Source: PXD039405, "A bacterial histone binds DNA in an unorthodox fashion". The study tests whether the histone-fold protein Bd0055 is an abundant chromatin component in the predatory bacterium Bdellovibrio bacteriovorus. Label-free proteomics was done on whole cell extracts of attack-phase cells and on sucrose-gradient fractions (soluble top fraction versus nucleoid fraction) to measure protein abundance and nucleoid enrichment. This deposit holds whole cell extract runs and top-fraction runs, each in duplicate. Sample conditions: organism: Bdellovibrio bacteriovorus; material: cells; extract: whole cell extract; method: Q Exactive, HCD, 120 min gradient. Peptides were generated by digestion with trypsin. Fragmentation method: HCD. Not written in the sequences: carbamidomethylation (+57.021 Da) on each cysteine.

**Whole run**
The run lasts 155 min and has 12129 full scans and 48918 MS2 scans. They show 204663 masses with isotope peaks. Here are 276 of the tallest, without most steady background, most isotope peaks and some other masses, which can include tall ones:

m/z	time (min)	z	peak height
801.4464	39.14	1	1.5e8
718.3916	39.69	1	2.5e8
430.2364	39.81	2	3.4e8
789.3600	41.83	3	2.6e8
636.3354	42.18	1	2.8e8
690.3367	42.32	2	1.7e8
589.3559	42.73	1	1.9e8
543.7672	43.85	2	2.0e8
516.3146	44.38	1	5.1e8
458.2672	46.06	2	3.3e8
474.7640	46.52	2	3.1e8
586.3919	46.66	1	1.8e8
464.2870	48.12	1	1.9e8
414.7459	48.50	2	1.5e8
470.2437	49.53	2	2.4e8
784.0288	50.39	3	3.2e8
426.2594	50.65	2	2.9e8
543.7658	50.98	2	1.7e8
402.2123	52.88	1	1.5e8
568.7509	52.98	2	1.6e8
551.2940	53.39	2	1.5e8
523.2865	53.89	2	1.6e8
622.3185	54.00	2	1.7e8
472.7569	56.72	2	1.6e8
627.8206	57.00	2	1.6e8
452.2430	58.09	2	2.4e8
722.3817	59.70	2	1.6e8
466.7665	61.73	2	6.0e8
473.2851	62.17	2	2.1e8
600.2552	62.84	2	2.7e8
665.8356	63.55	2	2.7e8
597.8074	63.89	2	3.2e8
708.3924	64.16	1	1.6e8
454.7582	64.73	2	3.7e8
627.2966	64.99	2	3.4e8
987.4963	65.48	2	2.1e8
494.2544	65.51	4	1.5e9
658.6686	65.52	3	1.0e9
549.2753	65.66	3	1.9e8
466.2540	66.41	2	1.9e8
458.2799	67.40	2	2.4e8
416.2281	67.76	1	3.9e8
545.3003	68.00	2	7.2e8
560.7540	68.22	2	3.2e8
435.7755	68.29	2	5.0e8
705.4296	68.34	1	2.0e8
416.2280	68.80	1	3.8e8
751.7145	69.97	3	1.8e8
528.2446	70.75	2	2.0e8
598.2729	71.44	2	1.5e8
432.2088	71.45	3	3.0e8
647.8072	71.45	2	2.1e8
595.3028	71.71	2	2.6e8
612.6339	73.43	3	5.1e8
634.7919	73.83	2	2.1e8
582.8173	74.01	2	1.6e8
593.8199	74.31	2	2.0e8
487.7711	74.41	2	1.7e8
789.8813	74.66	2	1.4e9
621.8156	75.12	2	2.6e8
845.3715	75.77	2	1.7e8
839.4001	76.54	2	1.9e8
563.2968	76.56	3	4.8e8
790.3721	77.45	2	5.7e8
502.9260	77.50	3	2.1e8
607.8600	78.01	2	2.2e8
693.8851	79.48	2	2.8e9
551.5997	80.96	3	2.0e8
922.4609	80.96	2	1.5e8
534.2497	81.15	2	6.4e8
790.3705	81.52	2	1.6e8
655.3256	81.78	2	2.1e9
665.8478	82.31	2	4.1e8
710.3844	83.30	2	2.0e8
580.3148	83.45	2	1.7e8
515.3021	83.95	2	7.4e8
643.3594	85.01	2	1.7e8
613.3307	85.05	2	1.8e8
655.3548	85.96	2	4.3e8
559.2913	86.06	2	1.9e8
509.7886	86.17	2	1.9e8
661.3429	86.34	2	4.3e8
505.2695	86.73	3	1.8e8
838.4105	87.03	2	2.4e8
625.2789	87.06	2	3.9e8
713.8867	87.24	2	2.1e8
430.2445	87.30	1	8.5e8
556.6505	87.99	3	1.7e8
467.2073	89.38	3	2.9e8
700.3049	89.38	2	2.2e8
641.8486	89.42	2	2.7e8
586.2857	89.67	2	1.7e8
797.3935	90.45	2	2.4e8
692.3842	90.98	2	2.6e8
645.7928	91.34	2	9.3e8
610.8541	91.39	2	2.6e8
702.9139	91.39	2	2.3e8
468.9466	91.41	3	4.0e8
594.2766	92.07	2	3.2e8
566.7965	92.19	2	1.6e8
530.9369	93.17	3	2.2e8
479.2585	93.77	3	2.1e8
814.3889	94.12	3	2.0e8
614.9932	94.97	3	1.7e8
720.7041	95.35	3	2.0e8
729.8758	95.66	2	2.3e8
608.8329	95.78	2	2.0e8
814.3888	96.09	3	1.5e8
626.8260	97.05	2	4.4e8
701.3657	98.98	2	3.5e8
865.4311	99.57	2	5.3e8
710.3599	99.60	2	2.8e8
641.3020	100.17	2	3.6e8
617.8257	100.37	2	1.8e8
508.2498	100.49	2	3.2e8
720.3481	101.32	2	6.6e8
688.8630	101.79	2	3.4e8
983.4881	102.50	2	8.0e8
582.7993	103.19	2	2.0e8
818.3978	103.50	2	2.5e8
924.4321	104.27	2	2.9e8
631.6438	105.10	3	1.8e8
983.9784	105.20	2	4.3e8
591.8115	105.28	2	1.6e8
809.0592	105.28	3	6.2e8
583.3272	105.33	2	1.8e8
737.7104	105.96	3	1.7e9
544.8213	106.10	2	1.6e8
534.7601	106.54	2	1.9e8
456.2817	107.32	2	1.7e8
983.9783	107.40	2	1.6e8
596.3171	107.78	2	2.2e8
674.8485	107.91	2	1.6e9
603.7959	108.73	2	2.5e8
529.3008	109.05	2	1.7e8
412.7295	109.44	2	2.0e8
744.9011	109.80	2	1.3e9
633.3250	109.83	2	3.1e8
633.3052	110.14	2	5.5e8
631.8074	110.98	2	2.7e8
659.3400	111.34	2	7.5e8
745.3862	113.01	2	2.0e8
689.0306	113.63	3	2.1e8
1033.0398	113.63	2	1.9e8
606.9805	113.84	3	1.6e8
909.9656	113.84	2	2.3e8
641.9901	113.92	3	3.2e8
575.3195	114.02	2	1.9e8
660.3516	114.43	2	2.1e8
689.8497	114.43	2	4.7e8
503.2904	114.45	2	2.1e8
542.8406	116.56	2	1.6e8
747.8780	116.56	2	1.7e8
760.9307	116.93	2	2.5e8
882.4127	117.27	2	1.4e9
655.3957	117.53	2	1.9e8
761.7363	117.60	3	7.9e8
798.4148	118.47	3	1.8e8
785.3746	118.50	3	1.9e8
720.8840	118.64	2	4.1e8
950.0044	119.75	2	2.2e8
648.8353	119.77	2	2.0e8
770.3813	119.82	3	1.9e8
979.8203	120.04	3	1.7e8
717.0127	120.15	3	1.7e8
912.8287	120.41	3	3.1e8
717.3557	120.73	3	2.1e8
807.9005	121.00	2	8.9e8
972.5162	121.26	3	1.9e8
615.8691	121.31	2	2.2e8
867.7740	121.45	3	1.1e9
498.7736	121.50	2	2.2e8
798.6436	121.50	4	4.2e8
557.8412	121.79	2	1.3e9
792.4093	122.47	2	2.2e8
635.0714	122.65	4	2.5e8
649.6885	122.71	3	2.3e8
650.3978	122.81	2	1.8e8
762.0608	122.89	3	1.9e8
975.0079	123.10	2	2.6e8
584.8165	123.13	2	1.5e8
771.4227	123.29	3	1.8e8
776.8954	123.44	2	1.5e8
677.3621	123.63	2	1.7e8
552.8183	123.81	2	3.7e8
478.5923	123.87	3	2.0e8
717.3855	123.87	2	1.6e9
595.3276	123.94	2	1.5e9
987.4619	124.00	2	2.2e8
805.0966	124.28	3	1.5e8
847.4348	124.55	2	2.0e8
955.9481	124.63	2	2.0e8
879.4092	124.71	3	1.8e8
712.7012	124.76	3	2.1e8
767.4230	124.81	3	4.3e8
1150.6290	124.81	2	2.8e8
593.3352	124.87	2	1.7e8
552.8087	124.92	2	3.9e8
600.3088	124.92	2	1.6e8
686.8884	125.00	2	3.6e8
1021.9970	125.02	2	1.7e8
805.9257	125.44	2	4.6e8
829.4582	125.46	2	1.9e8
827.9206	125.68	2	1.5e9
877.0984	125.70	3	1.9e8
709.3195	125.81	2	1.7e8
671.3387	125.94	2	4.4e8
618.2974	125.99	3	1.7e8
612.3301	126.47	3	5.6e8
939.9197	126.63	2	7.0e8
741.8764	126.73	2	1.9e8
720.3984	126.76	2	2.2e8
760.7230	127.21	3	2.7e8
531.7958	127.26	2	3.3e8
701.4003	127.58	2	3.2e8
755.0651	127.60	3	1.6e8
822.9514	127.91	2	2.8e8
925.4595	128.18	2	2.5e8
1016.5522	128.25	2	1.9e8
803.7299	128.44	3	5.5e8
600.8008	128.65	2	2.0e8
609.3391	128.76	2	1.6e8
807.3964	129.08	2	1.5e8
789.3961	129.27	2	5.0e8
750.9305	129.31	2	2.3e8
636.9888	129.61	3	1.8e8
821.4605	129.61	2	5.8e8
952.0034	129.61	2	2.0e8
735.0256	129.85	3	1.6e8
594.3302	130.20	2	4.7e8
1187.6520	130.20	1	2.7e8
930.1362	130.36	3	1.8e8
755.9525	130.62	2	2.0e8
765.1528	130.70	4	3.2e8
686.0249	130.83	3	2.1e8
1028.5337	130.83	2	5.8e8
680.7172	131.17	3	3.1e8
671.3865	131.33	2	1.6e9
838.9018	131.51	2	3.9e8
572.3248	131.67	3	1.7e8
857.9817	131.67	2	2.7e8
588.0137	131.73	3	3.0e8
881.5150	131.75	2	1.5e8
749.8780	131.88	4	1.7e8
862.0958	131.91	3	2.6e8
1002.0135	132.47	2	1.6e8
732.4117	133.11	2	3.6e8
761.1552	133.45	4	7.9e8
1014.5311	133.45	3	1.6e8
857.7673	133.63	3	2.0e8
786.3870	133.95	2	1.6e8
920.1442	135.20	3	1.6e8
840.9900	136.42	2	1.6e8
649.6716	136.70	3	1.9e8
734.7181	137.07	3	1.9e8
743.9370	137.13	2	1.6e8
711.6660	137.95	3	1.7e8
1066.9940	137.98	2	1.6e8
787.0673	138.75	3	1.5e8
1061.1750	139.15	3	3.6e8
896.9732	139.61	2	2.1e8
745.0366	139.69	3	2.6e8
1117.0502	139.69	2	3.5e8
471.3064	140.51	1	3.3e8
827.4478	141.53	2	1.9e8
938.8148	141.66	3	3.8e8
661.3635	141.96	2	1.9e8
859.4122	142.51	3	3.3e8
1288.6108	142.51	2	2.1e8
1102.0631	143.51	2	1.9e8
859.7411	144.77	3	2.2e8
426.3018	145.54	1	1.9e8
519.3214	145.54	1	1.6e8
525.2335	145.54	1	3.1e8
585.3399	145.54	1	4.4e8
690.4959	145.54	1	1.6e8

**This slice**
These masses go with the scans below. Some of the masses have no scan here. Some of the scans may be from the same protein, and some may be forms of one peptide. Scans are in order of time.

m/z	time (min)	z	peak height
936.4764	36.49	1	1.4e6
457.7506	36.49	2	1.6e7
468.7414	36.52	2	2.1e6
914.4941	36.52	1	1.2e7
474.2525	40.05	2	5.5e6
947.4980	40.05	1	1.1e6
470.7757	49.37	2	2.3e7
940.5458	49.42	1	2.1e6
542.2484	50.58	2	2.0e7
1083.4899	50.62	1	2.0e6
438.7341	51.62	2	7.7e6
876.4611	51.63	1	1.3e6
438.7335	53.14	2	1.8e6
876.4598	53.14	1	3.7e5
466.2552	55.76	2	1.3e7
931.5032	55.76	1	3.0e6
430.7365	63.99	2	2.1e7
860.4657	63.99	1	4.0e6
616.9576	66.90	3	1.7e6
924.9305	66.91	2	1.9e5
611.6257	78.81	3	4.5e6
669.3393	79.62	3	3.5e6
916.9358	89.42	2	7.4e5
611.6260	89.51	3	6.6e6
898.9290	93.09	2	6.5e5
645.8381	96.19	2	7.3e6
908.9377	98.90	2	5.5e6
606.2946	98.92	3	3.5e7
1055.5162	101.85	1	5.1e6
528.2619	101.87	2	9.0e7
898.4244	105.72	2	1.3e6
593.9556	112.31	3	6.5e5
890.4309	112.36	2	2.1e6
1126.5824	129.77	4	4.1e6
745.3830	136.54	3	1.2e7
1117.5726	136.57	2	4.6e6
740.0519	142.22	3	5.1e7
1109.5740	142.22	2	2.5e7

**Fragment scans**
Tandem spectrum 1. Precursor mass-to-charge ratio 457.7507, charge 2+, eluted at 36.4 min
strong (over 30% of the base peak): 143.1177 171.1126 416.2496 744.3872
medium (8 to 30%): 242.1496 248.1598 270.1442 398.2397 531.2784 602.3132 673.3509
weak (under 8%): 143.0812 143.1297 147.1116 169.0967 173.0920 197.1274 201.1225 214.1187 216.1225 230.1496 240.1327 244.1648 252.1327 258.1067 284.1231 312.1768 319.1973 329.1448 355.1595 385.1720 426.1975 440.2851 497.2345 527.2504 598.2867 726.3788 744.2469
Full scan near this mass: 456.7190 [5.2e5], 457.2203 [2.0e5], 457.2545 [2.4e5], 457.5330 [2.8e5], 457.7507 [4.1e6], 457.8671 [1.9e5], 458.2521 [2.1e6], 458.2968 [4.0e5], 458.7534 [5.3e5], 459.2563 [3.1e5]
Identified fragments: 147.11 y(1) +K; 248.16 y(2) +T; 319.20 y(3) +A; 416.25 y(4) +P; 531.28 y(5) +D; 602.31 y(6) +A; 673.35 y(7) +A; 744.39 y(8) +A; 171.11 b(2) +AV; 242.15 b(3) +A; 230.15 y(2)-H2O; 398.24 y(4)-H2O; 726.38 y(8)-H2O; 143.12 a(2); 143.08 internal AA; 169.10 internal PA; 173.09 internal AT; 214.12 internal AAA; 252.13 internal PAT-H2O; 258.11 internal AAD; 270.14 internal PAT; 284.12 internal ADP; 329.14 internal AAAD; 355.16 internal AADP; 385.17 internal DPAT
Best candidate: AVAAADPATK - very strong, 99%
From: Adventurous gliding motility protein R (aglR, Q6MPL4)

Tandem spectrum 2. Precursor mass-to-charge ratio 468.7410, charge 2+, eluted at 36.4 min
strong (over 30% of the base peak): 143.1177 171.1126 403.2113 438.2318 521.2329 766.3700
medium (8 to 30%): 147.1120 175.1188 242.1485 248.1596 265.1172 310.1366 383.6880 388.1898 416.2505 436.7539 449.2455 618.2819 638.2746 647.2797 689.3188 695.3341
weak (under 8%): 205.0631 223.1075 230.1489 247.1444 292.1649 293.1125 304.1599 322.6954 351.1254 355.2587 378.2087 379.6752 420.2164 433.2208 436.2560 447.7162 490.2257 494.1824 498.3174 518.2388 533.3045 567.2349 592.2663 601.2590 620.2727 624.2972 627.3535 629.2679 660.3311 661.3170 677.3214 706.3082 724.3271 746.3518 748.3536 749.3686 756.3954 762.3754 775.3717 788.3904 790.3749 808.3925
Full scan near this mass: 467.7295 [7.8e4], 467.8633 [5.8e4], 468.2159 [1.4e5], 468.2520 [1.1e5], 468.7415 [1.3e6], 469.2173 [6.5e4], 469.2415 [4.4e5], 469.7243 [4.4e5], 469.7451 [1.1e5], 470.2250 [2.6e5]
Against scan 1, this peptide measures about 21.98 Da heavier. Recurring here: that scan's b(2), b(3), y(1), y(2) and y(4). Shifted by that mass: that scan's y(6) to 624.30, y(7) to 695.33, y(8) to 766.37.
Identified fragments: 147.11 y(1) +K; 248.16 y(2) +T; 416.25 y(4) +PA; 624.30 y(6) +AD[Cation:Na]; 695.33 y(7) +A; 766.37 y(8) +A; 383.69 y(8)++; 433.22 y(9)++ +V; 171.11 b(2) +AV; 242.15 b(3) +A; 521.23 b(6) +AAD[Cation:Na]; 618.28 b(7) +P; 689.32 b(8) +A; 790.37 b(9) +T; 230.15 y(2)-H2O; 677.32 y(7)-H2O; 748.35 y(8)-H2O; 143.12 a(2); 762.38 a(9); 351.13 internal AAAD[Cation:Na]
Best candidate: AVAAADPATK with a sodium ion in place of a proton (+21.982 Da) (unlocalised) - strong, 90%
From: Adventurous gliding motility protein R (aglR, Q6MPL4)

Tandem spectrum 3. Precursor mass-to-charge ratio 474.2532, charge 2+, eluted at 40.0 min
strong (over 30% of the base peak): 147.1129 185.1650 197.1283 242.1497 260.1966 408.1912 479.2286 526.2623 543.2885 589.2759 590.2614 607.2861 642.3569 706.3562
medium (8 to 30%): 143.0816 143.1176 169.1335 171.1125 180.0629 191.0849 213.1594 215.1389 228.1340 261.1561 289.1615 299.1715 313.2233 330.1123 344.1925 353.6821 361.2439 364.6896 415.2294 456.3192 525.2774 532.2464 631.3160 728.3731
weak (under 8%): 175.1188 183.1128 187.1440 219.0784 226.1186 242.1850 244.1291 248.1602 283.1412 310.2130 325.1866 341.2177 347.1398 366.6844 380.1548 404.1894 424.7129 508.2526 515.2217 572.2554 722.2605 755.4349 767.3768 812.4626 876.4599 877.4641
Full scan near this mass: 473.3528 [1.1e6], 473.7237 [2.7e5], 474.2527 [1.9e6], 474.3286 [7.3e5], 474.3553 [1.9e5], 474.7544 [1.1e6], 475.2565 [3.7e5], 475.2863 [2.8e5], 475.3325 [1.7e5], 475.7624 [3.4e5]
Identified fragments: 147.11 y(1) +K; 261.16 y(2) +N; 408.19 y(3) +M[Oxidation]; 479.23 y(4) +A; 607.29 y(5) +Q; 706.36 y(6) +V; 353.68 y(6)++; 876.46 y(8) +GL; 242.15 b(3) +AGL; 341.22 b(4) +V; 244.13 y(2)-NH3; 344.19 y(3)-CH4SO; 415.23 y(4)-CH4SO; 543.29 y(5)-CH4SO; 590.26 y(5)-NH3; 642.36 y(6)-CH4SO; 812.46 y(8)-CH4SO; 313.22 a(4); 143.12 internal GL-CO; 171.11 internal GL; 185.17 internal LV-CO; 213.16 internal LV; 228.13 internal VQ; 299.17 internal VQA; 347.14 internal QAM[Oxidation]
Best candidate: AGLVQAM[Oxidation]NK - very strong, 99%
From: Adventurous gliding motility protein R (aglR, Q6MPL4)
Likely co-fragmented peptide: SMPVQDGGR, charge 2, m/z 473.72; its peaks: 175.12 y(1); 219.08 b(2); 289.16 y(3); 404.19 y(4); 532.25 y(5); 631.32 y(6); 728.37 y(7)

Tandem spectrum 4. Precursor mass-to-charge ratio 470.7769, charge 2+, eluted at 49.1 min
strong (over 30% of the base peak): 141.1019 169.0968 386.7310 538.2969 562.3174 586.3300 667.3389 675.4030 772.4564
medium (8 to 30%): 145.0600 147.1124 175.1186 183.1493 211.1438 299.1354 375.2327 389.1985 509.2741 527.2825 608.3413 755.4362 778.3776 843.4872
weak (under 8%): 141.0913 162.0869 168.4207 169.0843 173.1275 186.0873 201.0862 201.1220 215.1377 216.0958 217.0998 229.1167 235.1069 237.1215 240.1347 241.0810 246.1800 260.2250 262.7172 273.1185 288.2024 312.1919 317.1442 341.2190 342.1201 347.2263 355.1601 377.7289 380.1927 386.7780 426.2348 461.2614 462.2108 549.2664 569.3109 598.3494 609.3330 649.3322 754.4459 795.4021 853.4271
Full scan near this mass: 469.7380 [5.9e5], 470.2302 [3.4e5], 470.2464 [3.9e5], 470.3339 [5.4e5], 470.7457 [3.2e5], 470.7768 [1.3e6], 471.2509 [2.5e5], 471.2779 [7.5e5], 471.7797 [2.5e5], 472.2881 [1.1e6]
Identified fragments: 147.11 y(1) +K; 246.18 y(2) +V; 347.23 y(3) +T; 562.32 y(5) +TN; 675.40 y(6) +L; 772.46 y(7) +P; 386.73 y(7)++; 843.49 y(8) +A; 169.10 b(2) +PA; 754.45 y(7)-H2O; 755.44 y(7)-NH3; 377.73 y(7)-H2O++; 141.10 a(2); 173.13 internal TV-CO; 183.15 internal PL-CO; 201.12 internal TV; 211.14 internal PL; 215.14 internal LT; 216.10 internal TN; 299.14 internal TNT-H2O; 312.19 internal PLT; 317.14 internal TNT; 426.23 internal PLTN; 527.28 internal PLTNT
Best candidate: PAPLTNTVK - very strong, 99%
From: Adventurous gliding motility protein R (aglR, Q6MPL4)

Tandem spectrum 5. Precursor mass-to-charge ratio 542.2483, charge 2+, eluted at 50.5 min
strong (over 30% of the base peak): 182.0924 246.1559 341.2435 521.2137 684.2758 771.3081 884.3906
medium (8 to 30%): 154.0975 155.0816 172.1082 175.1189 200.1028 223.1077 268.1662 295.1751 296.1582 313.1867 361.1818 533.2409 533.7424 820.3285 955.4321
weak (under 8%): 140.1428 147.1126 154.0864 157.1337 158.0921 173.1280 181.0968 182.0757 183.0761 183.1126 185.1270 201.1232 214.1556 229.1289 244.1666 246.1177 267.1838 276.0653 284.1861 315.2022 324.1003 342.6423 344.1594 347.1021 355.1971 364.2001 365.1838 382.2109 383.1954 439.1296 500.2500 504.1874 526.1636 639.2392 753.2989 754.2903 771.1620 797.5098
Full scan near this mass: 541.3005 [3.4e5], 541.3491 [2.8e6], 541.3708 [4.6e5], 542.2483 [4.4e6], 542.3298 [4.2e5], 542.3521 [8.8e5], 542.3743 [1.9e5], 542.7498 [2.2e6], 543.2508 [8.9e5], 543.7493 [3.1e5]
Identified fragments: 175.12 y(1) +R; 246.16 y(2) +A; 361.18 y(3) +D; 521.21 y(4) +C; 684.28 y(5) +Y; 342.64 y(5)++; 771.31 y(6) +S; 884.39 y(7) +I; 955.43 y(8) +A; 200.10 b(2) +QA; 313.19 b(3) +I; 158.09 y(1)-NH3; 229.13 y(2)-NH3; 344.16 y(3)-NH3; 504.19 y(4)-NH3; 753.30 y(6)-H2O; 182.09 b(2)-H2O; 183.08 b(2)-NH3; 295.18 b(3)-H2O; 296.16 b(3)-NH3; 382.21 b(4)-H2O; 383.20 b(4)-NH3; 820.33 b(7)-H2O; 172.11 a(2); 533.24 p-H2O++; 157.13 internal AI-CO; 173.13 internal IS-CO; 183.11 internal IS-H2O; 185.13 internal AI; 201.12 internal IS; 276.07 internal CD; 324.10 internal YC; 347.10 internal CDA; 439.13 internal YCD; 526.16 internal SYCD; 533.74 p-H2O++ M+1
Best candidate: QAISYCDAR - very strong, 99%
From: Adventurous gliding motility protein R (aglR, Q6MPL4)

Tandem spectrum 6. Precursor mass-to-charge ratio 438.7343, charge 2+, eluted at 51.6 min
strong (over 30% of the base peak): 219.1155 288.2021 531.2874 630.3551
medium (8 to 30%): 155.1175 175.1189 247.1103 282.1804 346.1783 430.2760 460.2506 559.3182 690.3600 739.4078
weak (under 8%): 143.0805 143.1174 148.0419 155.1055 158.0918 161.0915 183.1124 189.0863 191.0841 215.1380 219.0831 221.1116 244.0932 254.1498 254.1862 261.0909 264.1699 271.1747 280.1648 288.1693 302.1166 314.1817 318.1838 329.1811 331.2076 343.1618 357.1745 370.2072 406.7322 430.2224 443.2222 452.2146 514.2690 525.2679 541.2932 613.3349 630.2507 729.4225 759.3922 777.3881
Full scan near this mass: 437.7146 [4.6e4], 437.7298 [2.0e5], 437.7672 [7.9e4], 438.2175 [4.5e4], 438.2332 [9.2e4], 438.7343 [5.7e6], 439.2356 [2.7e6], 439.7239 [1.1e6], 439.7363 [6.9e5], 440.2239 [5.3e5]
Identified fragments: 175.12 y(1) +R; 288.20 y(2) +L; 460.25 y(4) +GD; 531.29 y(5) +A; 630.36 y(6) +V; 729.42 y(7) +V; 247.11 b(2) +M[Oxidation]V; 346.18 b(3) +V; 158.09 y(1)-NH3; 271.17 y(2)-NH3; 443.22 y(4)-NH3; 613.33 y(6)-NH3; 183.11 b(2)-CH4SO; 282.18 b(3)-CH4SO; 525.27 b(6)-CH4SO; 219.12 a(2); 318.18 a(3); 406.73 p-CH4SO++; 430.22 p-NH3++; 244.09 internal AGD; 343.16 internal VAGD; 357.17 internal AGDL
Best candidate: M[Oxidation]VVAGDLR - very strong, 99%
From: Adventurous gliding motility protein R (aglR, Q6MPL4)

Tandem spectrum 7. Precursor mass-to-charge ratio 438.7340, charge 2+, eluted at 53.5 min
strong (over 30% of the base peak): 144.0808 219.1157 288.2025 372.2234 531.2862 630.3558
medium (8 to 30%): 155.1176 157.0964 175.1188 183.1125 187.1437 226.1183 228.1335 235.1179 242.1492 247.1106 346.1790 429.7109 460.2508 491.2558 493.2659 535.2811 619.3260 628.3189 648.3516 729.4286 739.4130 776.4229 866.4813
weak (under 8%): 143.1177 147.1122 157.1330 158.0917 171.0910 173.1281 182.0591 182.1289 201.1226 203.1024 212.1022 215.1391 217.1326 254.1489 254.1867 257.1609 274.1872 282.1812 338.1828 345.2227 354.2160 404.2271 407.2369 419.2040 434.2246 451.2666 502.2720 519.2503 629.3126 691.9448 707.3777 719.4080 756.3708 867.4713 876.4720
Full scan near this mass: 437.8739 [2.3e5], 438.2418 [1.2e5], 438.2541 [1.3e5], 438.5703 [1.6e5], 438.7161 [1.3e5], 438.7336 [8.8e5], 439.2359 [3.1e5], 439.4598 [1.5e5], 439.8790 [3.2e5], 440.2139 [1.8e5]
Same precursor as scan 6, but 2 min later. Shared peaks include that scan's b(2), b(3), y(1), y(2), y(4), y(5), y(6) and y(7).
Identified fragments: 175.12 y(1) +R; 288.20 y(2) +L; 460.25 y(4) +GD; 531.29 y(5) +A; 630.36 y(6) +V; 729.43 y(7) +V; 247.11 b(2) +M[Oxidation]V; 346.18 b(3) +V; 158.09 y(1)-NH3; 183.11 b(2)-CH4SO; 282.18 b(3)-CH4SO; 219.12 a(2); 228.13 internal VAG
Best candidate: M[Oxidation]VVAGDLR - very strong, 99%
From: Adventurous gliding motility protein R (aglR, Q6MPL4)

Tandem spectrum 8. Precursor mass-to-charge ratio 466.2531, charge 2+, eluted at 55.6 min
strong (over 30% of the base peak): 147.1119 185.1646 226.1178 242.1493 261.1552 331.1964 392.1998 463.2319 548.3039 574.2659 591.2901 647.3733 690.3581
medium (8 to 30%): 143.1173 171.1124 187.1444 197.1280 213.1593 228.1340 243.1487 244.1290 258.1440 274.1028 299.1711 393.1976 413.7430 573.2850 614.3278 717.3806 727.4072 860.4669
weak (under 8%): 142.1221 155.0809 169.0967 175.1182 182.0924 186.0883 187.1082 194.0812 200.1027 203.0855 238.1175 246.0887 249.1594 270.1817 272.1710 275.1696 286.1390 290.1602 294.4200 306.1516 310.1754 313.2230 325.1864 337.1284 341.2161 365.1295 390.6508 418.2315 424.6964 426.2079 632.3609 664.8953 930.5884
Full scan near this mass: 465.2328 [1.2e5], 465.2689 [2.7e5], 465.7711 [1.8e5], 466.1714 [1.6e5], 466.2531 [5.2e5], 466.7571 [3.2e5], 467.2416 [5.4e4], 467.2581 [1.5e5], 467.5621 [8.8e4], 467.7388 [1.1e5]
Against scan 3, this peptide measures about 16.00 Da lighter. Shared peaks include scan 3's b(3), b(4), y(1) and y(2). Moved by the same mass: that scan's y(4) to 463.23, y(5) to 591.29, y(6) to 690.36, y(8) to 860.47.
Identified fragments: 147.11 y(1) +K; 261.16 y(2) +N; 463.23 y(4) +AM; 591.29 y(5) +Q; 690.36 y(6) +V; 860.47 y(8) +GL; 242.15 b(3) +AGL; 341.22 b(4) +V; 244.13 y(2)-NH3; 574.27 y(5)-NH3; 313.22 a(4); 143.12 internal GL-CO; 171.11 internal GL; 185.16 internal LV-CO; 200.10 internal QA; 203.09 internal AM; 213.16 internal LV; 228.13 internal VQ; 246.09 internal MN; 270.18 internal GLV; 299.17 internal VQA
Best candidate: AGLVQAMNK - very strong, 99%
From: Adventurous gliding motility protein R (aglR, Q6MPL4)

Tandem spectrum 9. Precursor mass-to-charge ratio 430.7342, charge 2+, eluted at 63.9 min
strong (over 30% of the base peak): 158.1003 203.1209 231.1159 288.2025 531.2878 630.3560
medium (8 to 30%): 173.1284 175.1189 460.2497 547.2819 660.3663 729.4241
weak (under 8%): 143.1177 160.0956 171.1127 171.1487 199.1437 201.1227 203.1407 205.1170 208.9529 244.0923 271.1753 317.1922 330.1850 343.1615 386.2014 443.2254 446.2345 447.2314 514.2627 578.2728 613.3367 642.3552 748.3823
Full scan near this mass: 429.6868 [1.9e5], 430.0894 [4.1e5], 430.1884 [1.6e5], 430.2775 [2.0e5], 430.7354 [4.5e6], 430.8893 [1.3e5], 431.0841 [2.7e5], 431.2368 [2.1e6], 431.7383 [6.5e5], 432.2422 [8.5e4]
Against scan 7, the neutral mass is about 16.00 Da lighter. The peaks in common include that scan's y(1), y(2), y(4), y(5), y(6) and y(7). Shifted by that mass: scan 7's b(2) to 231.12, b(3) to 330.19.
Identified fragments: 175.12 y(1) +R; 288.20 y(2) +L; 460.25 y(4) +GD; 531.29 y(5) +A; 630.36 y(6) +V; 729.42 y(7) +V; 231.12 b(2) +MV; 330.19 b(3) +V; 271.18 y(2)-NH3; 386.20 y(3)-NH3; 443.23 y(4)-NH3; 514.26 y(5)-NH3; 203.12 a(2); 143.12 internal VA-CO; 171.11 internal VA; 171.15 internal VV-CO; 199.14 internal VV; 244.09 internal AGD; 343.16 internal VAGD
Best candidate: MVVAGDLR - strong, 90%
From: Adventurous gliding motility protein R (aglR, Q6MPL4)
Likely co-fragmented peptide: SLLTEAAR, charge 2, m/z 430.75; its peaks: 201.12 b(2); 317.19 y(3); 446.23 y(4); 547.28 y(5); 660.37 y(6)

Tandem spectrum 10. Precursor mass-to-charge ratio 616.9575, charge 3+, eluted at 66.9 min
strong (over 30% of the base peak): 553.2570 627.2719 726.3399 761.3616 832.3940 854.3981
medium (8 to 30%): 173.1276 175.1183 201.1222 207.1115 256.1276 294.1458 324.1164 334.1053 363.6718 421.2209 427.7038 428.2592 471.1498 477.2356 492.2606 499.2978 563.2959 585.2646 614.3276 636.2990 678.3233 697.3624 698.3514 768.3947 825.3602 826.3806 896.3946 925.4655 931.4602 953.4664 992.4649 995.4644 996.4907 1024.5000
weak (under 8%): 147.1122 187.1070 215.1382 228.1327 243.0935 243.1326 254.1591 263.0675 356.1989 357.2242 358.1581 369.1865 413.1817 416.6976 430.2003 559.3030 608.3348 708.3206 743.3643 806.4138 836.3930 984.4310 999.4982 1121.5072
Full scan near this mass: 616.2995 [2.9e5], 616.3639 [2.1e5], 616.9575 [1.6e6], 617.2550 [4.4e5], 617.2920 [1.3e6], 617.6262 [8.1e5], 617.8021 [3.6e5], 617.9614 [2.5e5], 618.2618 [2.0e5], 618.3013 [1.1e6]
Identified fragments: 175.12 y(1) +R; 421.22 y(3) +VM[Oxidation]; 492.26 y(4) +A; 563.30 y(5) +A; 678.32 y(6) +D; 825.36 y(7) +M[Oxidation]; 413.18 y(7)++; 896.39 y(8) +A; 995.46 y(9) +V; 254.16 b(2) +RP; 369.19 b(3) +D; 627.27 b(5) +EE; 726.34 b(6) +V; 363.67 b(6)++; 854.40 b(7) +Q; 427.70 b(7)++; 953.47 b(8) +V; 477.24 b(8)++; 1024.50 b(9) +A; 357.22 y(3)-CH4SO; 428.26 y(4)-CH4SO; 499.30 y(5)-CH4SO; 614.33 y(6)-CH4SO; 761.36 y(7)-CH4SO; 832.39 y(8)-CH4SO; 931.46 y(9)-CH4SO; 553.26 y(10)-H2O++; 708.32 b(6)-H2O; 836.39 b(7)-H2O; 925.47 a(8); 228.13 internal VQ; 263.07 internal M[Oxidation]D; 334.11 internal AM[Oxidation]D; 358.16 internal EEV
Best candidate: RPDEEVQVAM[Oxidation]DAAVM[Oxidation]R - very strong, 99%
From: Adventurous gliding motility protein R (aglR, Q6MPL4)

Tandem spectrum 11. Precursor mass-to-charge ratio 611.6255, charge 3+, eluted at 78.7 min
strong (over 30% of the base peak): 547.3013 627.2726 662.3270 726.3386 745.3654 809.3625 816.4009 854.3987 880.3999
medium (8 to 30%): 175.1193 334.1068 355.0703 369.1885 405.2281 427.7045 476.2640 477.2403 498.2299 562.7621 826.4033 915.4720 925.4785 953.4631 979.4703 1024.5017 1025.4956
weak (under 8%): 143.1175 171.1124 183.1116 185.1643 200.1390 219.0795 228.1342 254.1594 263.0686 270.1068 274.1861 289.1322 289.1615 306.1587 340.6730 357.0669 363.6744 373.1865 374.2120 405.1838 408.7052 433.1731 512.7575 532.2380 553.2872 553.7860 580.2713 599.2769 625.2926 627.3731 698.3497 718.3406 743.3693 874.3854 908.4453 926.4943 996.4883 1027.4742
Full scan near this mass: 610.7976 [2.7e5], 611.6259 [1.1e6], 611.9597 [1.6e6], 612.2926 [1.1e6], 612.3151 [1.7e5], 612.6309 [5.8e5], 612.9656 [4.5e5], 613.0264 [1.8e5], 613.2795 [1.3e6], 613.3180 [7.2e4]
Compared with scan 10, the neutral mass is about 16.00 Da lighter. The peaks in common include scan 10's b(6), b(6)++, b(7), b(7)++, b(8), b(8)++, b(9) and y(1). Moved by the same mass: that scan's y(3) to 405.23, y(4) to 476.26, y(5) to 547.30, y(6) to 662.33, y(7) to 809.36.
Identified fragments: 175.12 y(1) +R; 306.16 y(2) +M; 405.23 y(3) +V; 476.26 y(4) +A; 547.30 y(5) +A; 662.33 y(6) +D; 809.36 y(7) +M[Oxidation]; 405.18 y(7)++; 880.40 y(8) +A; 979.47 y(9) +V; 254.16 b(2) +RP; 369.19 b(3) +D; 498.23 b(4) +E; 627.27 b(5) +E; 726.34 b(6) +V; 363.67 b(6)++; 854.40 b(7) +Q; 427.70 b(7)++; 953.46 b(8) +V; 477.24 b(8)++; 1024.50 b(9) +A; 512.76 b(9)++; 289.13 y(2)-NH3; 745.37 y(7)-CH4SO; 373.19 y(7)-CH4SO++; 816.40 y(8)-CH4SO; 915.47 y(9)-CH4SO; 599.28 a(5); 698.35 a(6); 826.40 a(7); 925.48 a(8); 143.12 internal VA-CO; 171.11 internal VA; 200.14 internal VQ-CO; 219.08 internal AM[Oxidation]; 228.13 internal VQ; 263.07 internal M[Oxidation]D; 334.11 internal AM[Oxidation]D; 433.17 internal VAM[Oxidation]D
Best candidate: RPDEEVQVAM[Oxidation]DAAVMR - very strong, 99%
From: Adventurous gliding motility protein R (aglR, Q6MPL4)

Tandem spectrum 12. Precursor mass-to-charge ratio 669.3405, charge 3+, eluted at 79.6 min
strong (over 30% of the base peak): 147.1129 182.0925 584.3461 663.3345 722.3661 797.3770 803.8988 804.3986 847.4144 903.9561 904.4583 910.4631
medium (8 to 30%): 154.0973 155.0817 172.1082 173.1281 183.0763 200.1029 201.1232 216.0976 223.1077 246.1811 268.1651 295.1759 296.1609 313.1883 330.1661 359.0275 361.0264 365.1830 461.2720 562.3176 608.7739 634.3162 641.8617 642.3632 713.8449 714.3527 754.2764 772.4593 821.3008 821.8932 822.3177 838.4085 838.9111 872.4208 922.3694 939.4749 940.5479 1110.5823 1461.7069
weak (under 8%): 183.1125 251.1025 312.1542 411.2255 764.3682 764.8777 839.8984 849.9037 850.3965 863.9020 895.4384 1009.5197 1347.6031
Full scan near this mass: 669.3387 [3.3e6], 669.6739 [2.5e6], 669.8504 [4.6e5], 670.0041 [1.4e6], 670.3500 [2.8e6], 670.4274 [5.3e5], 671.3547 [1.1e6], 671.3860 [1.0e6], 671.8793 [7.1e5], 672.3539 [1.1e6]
Identified fragments: none
Best candidate: none found

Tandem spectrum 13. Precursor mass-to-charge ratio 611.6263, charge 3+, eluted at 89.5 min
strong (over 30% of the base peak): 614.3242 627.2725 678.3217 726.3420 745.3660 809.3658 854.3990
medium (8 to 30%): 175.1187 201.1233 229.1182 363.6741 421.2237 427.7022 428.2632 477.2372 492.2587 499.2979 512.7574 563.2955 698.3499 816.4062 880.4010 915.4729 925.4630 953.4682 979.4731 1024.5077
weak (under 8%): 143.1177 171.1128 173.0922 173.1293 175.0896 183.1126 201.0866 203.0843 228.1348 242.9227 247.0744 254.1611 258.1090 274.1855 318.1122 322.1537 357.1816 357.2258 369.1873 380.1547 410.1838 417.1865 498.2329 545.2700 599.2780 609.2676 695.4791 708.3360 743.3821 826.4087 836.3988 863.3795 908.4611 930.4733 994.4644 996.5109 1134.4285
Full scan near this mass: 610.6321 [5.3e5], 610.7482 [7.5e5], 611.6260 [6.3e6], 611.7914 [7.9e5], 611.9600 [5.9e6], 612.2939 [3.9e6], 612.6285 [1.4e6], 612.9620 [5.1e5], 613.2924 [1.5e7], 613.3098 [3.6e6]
Same precursor as scan 11, but 11 min later. A modification may sit on another residue here, which would move the fragments between the two sites. Shared peaks include that scan's b(8), b(8)++, b(9), b(9)++, y(1), y(7), y(8) and y(9).
Identified fragments: 175.12 y(1) +R; 322.15 y(2) +M[Oxidation]; 421.22 y(3) +V; 492.26 y(4) +A; 563.30 y(5) +A; 678.32 y(6) +D; 809.37 y(7) +M; 880.40 y(8) +A; 979.47 y(9) +V; 254.16 b(2) +RP; 369.19 b(3) +D; 498.23 b(4) +E; 627.27 b(5) +E; 726.34 b(6) +V; 363.67 b(6)++; 854.40 b(7) +Q; 427.70 b(7)++; 953.47 b(8) +V; 477.24 b(8)++; 1024.51 b(9) +A; 512.76 b(9)++; 357.23 y(3)-CH4SO; 428.26 y(4)-CH4SO; 499.30 y(5)-CH4SO; 614.32 y(6)-CH4SO; 745.37 y(7)-CH4SO; 816.41 y(8)-CH4SO; 863.38 y(8)-NH3; 915.47 y(9)-CH4SO; 609.27 b(5)-H2O; 708.34 b(6)-H2O; 599.28 a(5); 698.35 a(6); 826.41 a(7); 996.51 a(9); 143.12 internal VA-CO; 171.11 internal VA; 175.09 internal AM-CO; 201.12 internal EV-CO; 203.08 internal AM; 228.13 internal VQ; 229.12 internal EV; 247.07 internal MD; 258.11 internal DAA; 318.11 internal AMD
Best candidate: RPDEEVQVAMDAAVM[Oxidation]R - very strong, 99%
From: Adventurous gliding motility protein R (aglR, Q6MPL4)

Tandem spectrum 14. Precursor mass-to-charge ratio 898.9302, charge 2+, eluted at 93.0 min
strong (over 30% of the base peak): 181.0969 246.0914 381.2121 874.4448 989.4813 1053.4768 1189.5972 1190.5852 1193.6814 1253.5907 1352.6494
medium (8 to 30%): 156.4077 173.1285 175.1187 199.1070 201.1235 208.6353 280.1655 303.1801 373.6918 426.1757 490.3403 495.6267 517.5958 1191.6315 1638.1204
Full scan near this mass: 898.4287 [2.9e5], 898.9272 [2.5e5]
Identified fragments: 175.12 y(1) +R; 303.18 y(2) +Q; 1053.48 y(8); 1253.59 y(10) +TV; 1352.65 y(11) +V; 246.09 b(2) +MN; 989.48 y(8)-CH4SO; 1189.60 y(10)-CH4SO; 426.18 b(4)-H2O; 173.13 internal TV-CO; 181.10 internal PT-H2O; 199.11 internal PT; 201.12 internal TV
Best candidate: MNPTVTVDNM[Oxidation]NFIQR selected as M+1 - strong, 90%
From: Adventurous gliding motility protein R (aglR, Q6MPL4)

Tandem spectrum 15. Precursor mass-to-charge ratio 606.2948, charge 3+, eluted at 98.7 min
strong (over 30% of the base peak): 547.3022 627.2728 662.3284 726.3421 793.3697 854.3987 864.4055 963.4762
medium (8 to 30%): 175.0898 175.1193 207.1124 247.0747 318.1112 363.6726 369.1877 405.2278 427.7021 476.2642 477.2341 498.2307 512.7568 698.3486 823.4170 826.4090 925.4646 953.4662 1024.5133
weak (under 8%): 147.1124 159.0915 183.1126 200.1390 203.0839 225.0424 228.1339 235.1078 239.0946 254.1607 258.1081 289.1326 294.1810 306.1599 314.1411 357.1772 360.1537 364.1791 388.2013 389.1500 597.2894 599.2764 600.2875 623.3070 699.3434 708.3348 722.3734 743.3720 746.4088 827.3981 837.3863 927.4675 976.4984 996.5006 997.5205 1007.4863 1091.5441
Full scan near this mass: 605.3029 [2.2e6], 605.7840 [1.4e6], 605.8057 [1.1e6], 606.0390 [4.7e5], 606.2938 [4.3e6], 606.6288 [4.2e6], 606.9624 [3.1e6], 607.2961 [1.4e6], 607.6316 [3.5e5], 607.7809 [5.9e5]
Against scan 11, the neutral mass is about 15.99 Da lighter. Recurring here: that scan's b(9), b(9)++, y(1), y(2), y(3), y(4), y(5) and y(6). Moved by the same mass: that scan's y(7) to 793.37, y(8) to 864.41, y(9) to 963.48.
Identified fragments: 175.12 y(1) +R; 306.16 y(2) +M; 405.23 y(3) +V; 476.26 y(4) +A; 547.30 y(5) +A; 662.33 y(6) +D; 793.37 y(7) +M; 864.41 y(8) +A; 963.48 y(9) +V; 1091.54 y(10) +Q; 254.16 b(2) +RP; 369.19 b(3) +D; 498.23 b(4) +E; 627.27 b(5) +E; 314.14 b(5)++; 726.34 b(6) +V; 363.67 b(6)++; 854.40 b(7) +Q; 427.70 b(7)++; 953.47 b(8) +V; 477.23 b(8)++; 1024.51 b(9) +A; 512.76 b(9)++; 289.13 y(2)-NH3; 388.20 y(3)-NH3; 708.33 b(6)-H2O; 1007.49 b(9)-NH3; 599.28 a(5); 698.35 a(6); 826.41 a(7); 600.29 p-H2O+++; 175.09 internal AM-CO; 200.14 internal VQ-CO; 203.08 internal AM; 228.13 internal VQ; 247.07 internal MD; 258.11 internal DAA; 318.11 internal AMD; 357.18 internal EVQ; 389.15 internal AMDA
Best candidate: RPDEEVQVAMDAAVMR - very strong, 99%
From: Adventurous gliding motility protein R (aglR, Q6MPL4)

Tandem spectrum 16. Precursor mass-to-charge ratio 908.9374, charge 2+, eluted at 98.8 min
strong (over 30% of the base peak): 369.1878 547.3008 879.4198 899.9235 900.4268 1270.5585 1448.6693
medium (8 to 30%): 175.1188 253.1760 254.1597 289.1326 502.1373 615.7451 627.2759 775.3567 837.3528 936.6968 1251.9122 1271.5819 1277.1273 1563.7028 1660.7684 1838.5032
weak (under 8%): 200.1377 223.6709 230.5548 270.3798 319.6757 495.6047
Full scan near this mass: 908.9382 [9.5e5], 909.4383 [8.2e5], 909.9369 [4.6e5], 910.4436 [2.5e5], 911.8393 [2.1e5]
Same neutral mass as scan 15, at another charge and at about the same time. The peaks in common include that scan's b(2), b(3), b(5), y(1) and y(5).
Identified fragments: 175.12 y(1) +R; 547.30 y(5); 1448.67 y(13); 1563.70 y(14) +D; 1660.77 y(15) +P; 254.16 b(2) +RP; 369.19 b(3) +D; 627.28 b(5) +EE; 1270.56 b(11); 289.13 y(2)-NH3; 775.36 y(7)-H2O; 899.92 p-H2O++; 900.43 p-NH3++
Best candidate: RPDEEVQVAMDAAVMR - strong, 90%
From: Adventurous gliding motility protein R (aglR, Q6MPL4)

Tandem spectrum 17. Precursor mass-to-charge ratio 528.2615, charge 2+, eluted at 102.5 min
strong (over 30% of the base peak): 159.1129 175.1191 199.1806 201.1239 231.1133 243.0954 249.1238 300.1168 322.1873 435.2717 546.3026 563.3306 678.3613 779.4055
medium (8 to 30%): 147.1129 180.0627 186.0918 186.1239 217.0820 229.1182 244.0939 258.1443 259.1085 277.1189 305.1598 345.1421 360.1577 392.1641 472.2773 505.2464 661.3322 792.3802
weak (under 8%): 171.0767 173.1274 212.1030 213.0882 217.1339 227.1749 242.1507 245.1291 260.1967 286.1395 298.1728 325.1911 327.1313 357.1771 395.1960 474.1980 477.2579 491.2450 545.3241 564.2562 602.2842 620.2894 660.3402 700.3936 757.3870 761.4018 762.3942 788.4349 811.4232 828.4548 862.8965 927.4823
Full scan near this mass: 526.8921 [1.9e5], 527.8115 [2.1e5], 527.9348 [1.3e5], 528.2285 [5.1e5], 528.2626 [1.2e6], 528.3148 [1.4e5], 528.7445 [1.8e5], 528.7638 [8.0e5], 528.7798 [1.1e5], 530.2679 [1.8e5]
Identified fragments: 175.12 y(1) +R; 322.19 y(2) +F; 435.27 y(3) +I; 563.33 y(4) +Q; 678.36 y(5) +D; 779.41 y(6) +T; 277.12 b(2) +EF; 305.16 y(2)-NH3; 545.32 y(4)-H2O; 546.30 y(4)-NH3; 661.33 y(5)-NH3; 761.40 y(6)-H2O; 259.11 b(2)-H2O; 360.16 b(3)-H2O; 249.12 a(2); 217.08 internal TD; 242.15 internal QI; 244.09 internal DQ; 327.13 internal TDQ-H2O; 345.14 internal TDQ; 357.18 internal DQI
Best candidate: EFTDQIFR - very strong, 99%
From: Adventurous gliding motility protein R (aglR, Q6MPL4)

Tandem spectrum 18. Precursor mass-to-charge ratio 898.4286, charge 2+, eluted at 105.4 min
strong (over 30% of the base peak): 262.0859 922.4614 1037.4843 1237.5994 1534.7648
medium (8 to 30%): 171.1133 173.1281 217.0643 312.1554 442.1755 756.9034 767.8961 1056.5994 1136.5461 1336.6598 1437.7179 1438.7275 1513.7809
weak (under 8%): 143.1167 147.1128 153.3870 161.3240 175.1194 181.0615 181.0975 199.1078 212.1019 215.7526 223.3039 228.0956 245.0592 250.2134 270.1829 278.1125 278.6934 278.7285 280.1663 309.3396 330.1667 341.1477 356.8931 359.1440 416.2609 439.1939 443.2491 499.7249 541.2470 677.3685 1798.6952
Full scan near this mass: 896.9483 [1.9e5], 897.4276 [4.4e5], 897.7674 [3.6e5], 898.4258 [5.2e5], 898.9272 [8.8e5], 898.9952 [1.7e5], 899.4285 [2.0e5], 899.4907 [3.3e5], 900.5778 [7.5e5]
Identified fragments: 175.12 y(1) +R; 416.26 y(3) +IQ; 677.37 y(5) +NF; 922.46 y(7) +NM; 1037.48 y(8) +D; 1136.55 y(9) +V; 1237.60 y(10) +T; 1336.66 y(11) +V; 1437.72 y(12) +T; 1534.76 y(13) +P; 767.90 y(13)++; 262.09 b(2) +M[Oxidation]N; 359.14 b(3) +P; 245.06 b(2)-NH3; 442.18 b(4)-H2O; 541.25 b(5)-H2O; 171.11 internal PT-CO; 181.10 internal PT-H2O; 199.11 internal PT; 212.10 internal NP; 1438.73 y(12) M+1
Best candidate: M[Oxidation]NPTVTVDNMNFIQR - very strong, 99%
From: Adventurous gliding motility protein R (aglR, Q6MPL4)

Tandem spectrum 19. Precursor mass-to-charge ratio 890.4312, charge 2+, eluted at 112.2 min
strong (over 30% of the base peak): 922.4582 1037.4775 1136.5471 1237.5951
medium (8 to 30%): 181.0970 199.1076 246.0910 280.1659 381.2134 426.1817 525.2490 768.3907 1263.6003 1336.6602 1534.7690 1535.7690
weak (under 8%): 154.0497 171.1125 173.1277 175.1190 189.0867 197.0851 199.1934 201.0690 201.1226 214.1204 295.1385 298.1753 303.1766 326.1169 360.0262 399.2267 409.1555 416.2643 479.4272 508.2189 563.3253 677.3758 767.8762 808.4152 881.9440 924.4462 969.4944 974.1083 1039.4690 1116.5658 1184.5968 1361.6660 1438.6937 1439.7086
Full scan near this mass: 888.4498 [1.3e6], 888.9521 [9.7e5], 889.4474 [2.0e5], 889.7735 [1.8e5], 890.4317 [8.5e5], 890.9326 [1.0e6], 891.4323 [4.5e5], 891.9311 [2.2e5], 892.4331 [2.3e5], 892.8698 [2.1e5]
Against scan 18, the neutral mass is about 15.99 Da lighter. The peaks in common include scan 18's y(3), y(5), y(7), y(8), y(9), y(10), y(11) and y(13). Moved by the same mass: scan 18's b(2) to 246.09.
Identified fragments: 175.12 y(1) +R; 303.18 y(2) +Q; 416.26 y(3) +I; 563.33 y(4) +F; 677.38 y(5) +N; 808.42 y(6) +M; 922.46 y(7) +N; 1037.48 y(8) +D; 1136.55 y(9) +V; 1237.60 y(10) +T; 1336.66 y(11) +V; 1534.77 y(13) +PT; 767.88 y(13)++; 246.09 b(2) +MN; 326.12 b(3)-NH3; 426.18 b(4)-H2O; 525.25 b(5)-H2O; 171.11 internal PT-CO; 173.13 internal TV-CO; 181.10 internal PT-H2O; 199.11 internal PT; 201.12 internal TV; 280.17 internal PTV-H2O; 298.18 internal PTV; 399.23 internal PTVT; 1535.77 y(13) M+1
Best candidate: MNPTVTVDNMNFIQR - very strong, 99%
From: Adventurous gliding motility protein R (aglR, Q6MPL4)

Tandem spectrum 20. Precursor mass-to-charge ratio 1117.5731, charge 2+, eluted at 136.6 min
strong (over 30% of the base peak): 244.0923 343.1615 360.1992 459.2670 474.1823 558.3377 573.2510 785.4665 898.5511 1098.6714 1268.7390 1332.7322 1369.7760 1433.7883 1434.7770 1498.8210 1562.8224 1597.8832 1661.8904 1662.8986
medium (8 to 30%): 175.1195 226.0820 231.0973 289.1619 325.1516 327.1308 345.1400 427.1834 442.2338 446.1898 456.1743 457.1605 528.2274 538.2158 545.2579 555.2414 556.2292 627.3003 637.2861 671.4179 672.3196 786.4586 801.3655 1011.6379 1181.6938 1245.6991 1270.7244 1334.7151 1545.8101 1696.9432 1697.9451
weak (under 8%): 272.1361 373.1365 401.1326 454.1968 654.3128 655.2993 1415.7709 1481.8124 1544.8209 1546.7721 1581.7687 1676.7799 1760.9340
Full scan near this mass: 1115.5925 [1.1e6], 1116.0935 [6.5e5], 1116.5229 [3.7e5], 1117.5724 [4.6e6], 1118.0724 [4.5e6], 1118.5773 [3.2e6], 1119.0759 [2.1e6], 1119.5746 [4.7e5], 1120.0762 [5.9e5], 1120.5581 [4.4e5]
Identified fragments: 175.12 y(1) +R; 289.16 y(2) +N; 360.20 y(3) +A; 459.27 y(4) +V; 558.34 y(5) +V; 671.42 y(6) +L; 785.47 y(7) +N; 898.55 y(8) +L; 1011.64 y(9) +L; 1098.67 y(10) +S; 1245.70 y(11) +M[Oxidation]; 1332.73 y(12) +S; 1433.79 y(13) +T; 1562.82 y(14) +E; 1661.89 y(15) +V; 231.10 b(2) +TE; 345.14 b(3) +N; 474.18 b(4) +E; 573.25 b(5) +V; 672.32 b(6) +V; 801.37 b(7) +E; 272.14 y(2)-NH3; 1181.69 y(11)-CH4SO; 1268.74 y(12)-CH4SO; 1369.78 y(13)-CH4SO; 1415.77 y(13)-H2O; 1498.82 y(14)-CH4SO; 1544.82 y(14)-H2O; 1545.81 y(14)-NH3; 1597.88 y(15)-CH4SO; 327.13 b(3)-H2O; 456.17 b(4)-H2O; 457.16 b(4)-NH3; 555.24 b(5)-H2O; 556.23 b(5)-NH3; 654.31 b(6)-H2O; 655.30 b(6)-NH3; 446.19 a(4); 545.26 a(5); 226.08 internal EN-H2O; 244.09 internal EN; 325.15 internal NEV-H2O; 343.16 internal NEV; 373.14 internal ENE; 1662.90 y(15) M+1
Best candidate: TENEVVETSM[Oxidation]SLLNLVVANR - very strong, 99%
From: Adventurous gliding motility protein R (aglR, Q6MPL4)

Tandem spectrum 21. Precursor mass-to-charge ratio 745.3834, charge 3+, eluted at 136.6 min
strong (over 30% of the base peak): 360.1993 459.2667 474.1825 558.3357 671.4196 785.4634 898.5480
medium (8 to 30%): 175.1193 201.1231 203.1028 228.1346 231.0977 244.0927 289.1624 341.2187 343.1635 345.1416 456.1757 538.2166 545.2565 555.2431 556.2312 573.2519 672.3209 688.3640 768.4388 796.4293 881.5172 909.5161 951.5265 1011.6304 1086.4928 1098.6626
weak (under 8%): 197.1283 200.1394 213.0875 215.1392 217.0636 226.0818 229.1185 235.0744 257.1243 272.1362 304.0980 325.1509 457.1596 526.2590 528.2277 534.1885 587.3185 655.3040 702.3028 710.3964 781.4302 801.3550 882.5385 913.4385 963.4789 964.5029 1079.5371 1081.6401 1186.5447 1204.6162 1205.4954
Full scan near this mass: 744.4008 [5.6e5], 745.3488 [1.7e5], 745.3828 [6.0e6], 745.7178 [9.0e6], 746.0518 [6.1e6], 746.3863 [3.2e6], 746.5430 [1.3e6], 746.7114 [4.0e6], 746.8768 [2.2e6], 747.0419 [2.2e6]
Same neutral mass as scan 20, at another charge and at about the same time. Shared peaks include that scan's y(3), y(4), y(5), y(6), y(7), y(8), y(9) and y(10).
Identified fragments: 175.12 y(1) +R; 289.16 y(2) +N; 360.20 y(3) +A; 459.27 y(4) +V; 558.34 y(5) +V; 671.42 y(6) +L; 785.46 y(7) +N; 898.55 y(8) +L; 1011.63 y(9) +L; 1098.66 y(10) +S; 231.10 b(2) +TE; 345.14 b(3) +N; 474.18 b(4) +E; 573.25 b(5) +V; 672.32 b(6) +V; 272.14 y(2)-NH3; 768.44 y(7)-NH3; 881.52 y(8)-NH3; 1081.64 y(10)-NH3; 213.09 b(2)-H2O; 456.18 b(4)-H2O; 457.16 b(4)-NH3; 555.24 b(5)-H2O; 556.23 b(5)-NH3; 1205.50 b(11)-H2O; 203.10 a(2); 545.26 a(5); 200.14 internal LN-CO; 201.12 internal SL; 217.06 internal SM[Oxidation]-H2O; 226.08 internal EN-H2O; 228.13 internal LN; 229.12 internal EV; 235.07 internal SM[Oxidation]; 244.09 internal EN; 325.15 internal NEV-H2O; 341.22 internal LLN; 343.16 internal NEV
Best candidate: TENEVVETSM[Oxidation]SLLNLVVANR - very strong, 99%
From: Adventurous gliding motility protein R (aglR, Q6MPL4)

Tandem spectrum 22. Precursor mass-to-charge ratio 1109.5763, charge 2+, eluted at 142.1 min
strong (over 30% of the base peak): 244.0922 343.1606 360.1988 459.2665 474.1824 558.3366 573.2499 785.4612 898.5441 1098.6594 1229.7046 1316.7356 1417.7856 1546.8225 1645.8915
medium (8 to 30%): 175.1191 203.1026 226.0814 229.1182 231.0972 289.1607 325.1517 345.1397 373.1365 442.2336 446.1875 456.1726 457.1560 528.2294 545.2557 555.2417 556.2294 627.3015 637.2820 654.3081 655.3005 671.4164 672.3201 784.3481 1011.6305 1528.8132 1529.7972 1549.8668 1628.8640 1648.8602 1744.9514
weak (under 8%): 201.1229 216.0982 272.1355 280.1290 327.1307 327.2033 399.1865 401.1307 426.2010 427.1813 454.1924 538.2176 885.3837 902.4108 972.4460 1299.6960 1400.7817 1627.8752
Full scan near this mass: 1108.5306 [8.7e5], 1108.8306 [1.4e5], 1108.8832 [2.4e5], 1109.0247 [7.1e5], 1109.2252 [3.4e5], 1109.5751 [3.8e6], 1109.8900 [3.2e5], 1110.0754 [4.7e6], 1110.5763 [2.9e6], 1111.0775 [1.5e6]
Relative to scan 21, this peptide measures about 15.99 Da lighter. Shared peaks include that scan's y(3), y(4), y(5), y(6), y(7), y(8), y(9) and y(10).
Identified fragments: 175.12 y(1) +R; 289.16 y(2) +N; 360.20 y(3) +A; 459.27 y(4) +V; 558.34 y(5) +V; 671.42 y(6) +L; 785.46 y(7) +N; 898.54 y(8) +L; 1011.63 y(9) +L; 1098.66 y(10) +S; 1229.70 y(11) +M; 1316.74 y(12) +S; 1417.79 y(13) +T; 1546.82 y(14) +E; 1645.89 y(15) +V; 1744.95 y(16) +V; 231.10 b(2) +TE; 345.14 b(3) +N; 474.18 b(4) +E; 573.25 b(5) +V; 672.32 b(6) +V; 902.41 b(8) +ET; 272.14 y(2)-NH3; 1299.70 y(12)-NH3; 1528.81 y(14)-H2O; 1529.80 y(14)-NH3; 1627.88 y(15)-H2O; 1628.86 y(15)-NH3; 327.13 b(3)-H2O; 456.17 b(4)-H2O; 457.16 b(4)-NH3; 555.24 b(5)-H2O; 556.23 b(5)-NH3; 654.31 b(6)-H2O; 885.38 b(8)-NH3; 203.10 a(2); 446.19 a(4); 545.26 a(5); 201.12 internal SL; 216.10 internal EN-CO; 226.08 internal EN-H2O; 229.12 internal EV; 244.09 internal EN; 325.15 internal NEV-H2O; 327.20 internal NLV; 343.16 internal NEV; 373.14 internal ENE
Best candidate: TENEVVETSMSLLNLVVANR - very strong, 99%
From: Adventurous gliding motility protein R (aglR, Q6MPL4)

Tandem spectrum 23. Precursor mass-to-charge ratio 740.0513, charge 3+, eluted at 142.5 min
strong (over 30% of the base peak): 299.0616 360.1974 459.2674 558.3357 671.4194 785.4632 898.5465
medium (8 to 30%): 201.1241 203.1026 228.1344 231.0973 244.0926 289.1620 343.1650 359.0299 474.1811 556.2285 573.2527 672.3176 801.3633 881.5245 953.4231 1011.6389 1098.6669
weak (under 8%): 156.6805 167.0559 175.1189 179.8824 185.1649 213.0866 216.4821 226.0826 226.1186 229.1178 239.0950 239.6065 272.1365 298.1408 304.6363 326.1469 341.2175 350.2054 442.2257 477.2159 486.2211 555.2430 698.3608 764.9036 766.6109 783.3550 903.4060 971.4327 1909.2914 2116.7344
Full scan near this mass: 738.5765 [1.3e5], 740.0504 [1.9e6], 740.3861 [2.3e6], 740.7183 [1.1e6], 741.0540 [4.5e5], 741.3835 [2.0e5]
Same neutral mass as scan 22, at another charge and at about the same time. The peaks in common include scan 22's y(3), y(4), y(5), y(6), y(7), y(8), y(9) and y(10).
Identified fragments: 175.12 y(1) +R; 289.16 y(2) +N; 360.20 y(3) +A; 459.27 y(4) +V; 558.34 y(5) +V; 671.42 y(6) +L; 785.46 y(7) +N; 898.55 y(8) +L; 1011.64 y(9) +L; 1098.67 y(10) +S; 231.10 b(2) +TE; 474.18 b(4) +NE; 573.25 b(5) +V; 672.32 b(6) +V; 801.36 b(7) +E; 272.14 y(2)-NH3; 881.52 y(8)-NH3; 764.90 y(14)-H2O++; 213.09 b(2)-H2O; 555.24 b(5)-H2O; 556.23 b(5)-NH3; 783.36 b(7)-H2O; 971.43 b(9)-H2O; 203.10 a(2); 201.12 internal SL; 226.08 internal EN-H2O; 228.13 internal LN; 229.12 internal EV; 244.09 internal EN; 341.22 internal LLN
Best candidate: TENEVVETSMSLLNLVVANR - very strong, 99%
From: Adventurous gliding motility protein R (aglR, Q6MPL4)

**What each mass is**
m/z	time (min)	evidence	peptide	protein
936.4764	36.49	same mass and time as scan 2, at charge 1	AVAAADPATK with a sodium ion in place of a proton (+21.982 Da) (unlocalised)	aglR
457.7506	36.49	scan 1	AVAAADPATK	aglR
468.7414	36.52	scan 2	AVAAADPATK and a sodium ion in place of a proton (+21.982 Da), position not fixed by the fragments	aglR
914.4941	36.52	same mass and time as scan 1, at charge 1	AVAAADPATK	aglR
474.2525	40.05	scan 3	AGLVQAM[Oxidation]NK	aglR
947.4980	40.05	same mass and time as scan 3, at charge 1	AGLVQAM[Oxidation]NK	aglR
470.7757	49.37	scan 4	PAPLTNTVK	aglR
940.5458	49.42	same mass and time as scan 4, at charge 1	PAPLTNTVK	aglR
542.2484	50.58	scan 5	QAISYCDAR	aglR
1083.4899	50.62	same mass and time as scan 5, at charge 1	QAISYCDAR	aglR
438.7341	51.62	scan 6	M[Oxidation]VVAGDLR	aglR
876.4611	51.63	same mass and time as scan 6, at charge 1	M[Oxidation]VVAGDLR	aglR
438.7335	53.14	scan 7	M[Oxidation]VVAGDLR	aglR
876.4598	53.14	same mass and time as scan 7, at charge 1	M[Oxidation]VVAGDLR	aglR
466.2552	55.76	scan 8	AGLVQAMNK	aglR
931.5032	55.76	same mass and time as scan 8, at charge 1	AGLVQAMNK	aglR
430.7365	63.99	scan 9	MVVAGDLR	aglR
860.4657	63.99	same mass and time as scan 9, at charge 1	MVVAGDLR	aglR
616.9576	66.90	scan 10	RPDEEVQVAM[Oxidation]DAAVM[Oxidation]R	aglR
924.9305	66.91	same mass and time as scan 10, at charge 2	RPDEEVQVAM[Oxidation]DAAVM[Oxidation]R	aglR
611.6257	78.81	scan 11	RPDEEVQVAM[Oxidation]DAAVMR	aglR
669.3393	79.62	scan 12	unassigned	-
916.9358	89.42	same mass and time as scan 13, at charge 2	RPDEEVQVAMDAAVM[Oxidation]R	aglR
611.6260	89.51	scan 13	RPDEEVQVAMDAAVM[Oxidation]R	aglR
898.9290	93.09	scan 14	MNPTVTVDNM[Oxidation]NFIQR selected as M+1	aglR
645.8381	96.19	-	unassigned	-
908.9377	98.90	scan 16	RPDEEVQVAMDAAVMR	aglR
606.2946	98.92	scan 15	RPDEEVQVAMDAAVMR	aglR
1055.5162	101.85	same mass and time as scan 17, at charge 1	EFTDQIFR	aglR
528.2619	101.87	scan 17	EFTDQIFR	aglR
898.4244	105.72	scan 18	M[Oxidation]NPTVTVDNMNFIQR	aglR
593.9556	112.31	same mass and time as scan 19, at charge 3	MNPTVTVDNMNFIQR	aglR
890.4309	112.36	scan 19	MNPTVTVDNMNFIQR	aglR
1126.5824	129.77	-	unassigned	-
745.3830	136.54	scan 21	TENEVVETSM[Oxidation]SLLNLVVANR	aglR
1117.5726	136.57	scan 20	TENEVVETSM[Oxidation]SLLNLVVANR	aglR
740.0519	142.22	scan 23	TENEVVETSMSLLNLVVANR	aglR
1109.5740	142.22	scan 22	TENEVVETSMSLLNLVVANR	aglR

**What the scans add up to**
- Scans 1, 2, 3, 4, 5, 6, 7, 8, 9, 10, 11, 13, 14, 15, 16, 17, 18, 19, 20, 21, 22 and 23: 9 peptides of Adventurous gliding motility protein R (aglR, Q6MPL4). These scans cover residues 1-15, 54-112, 149-158 and 197-216 of its 221 residues.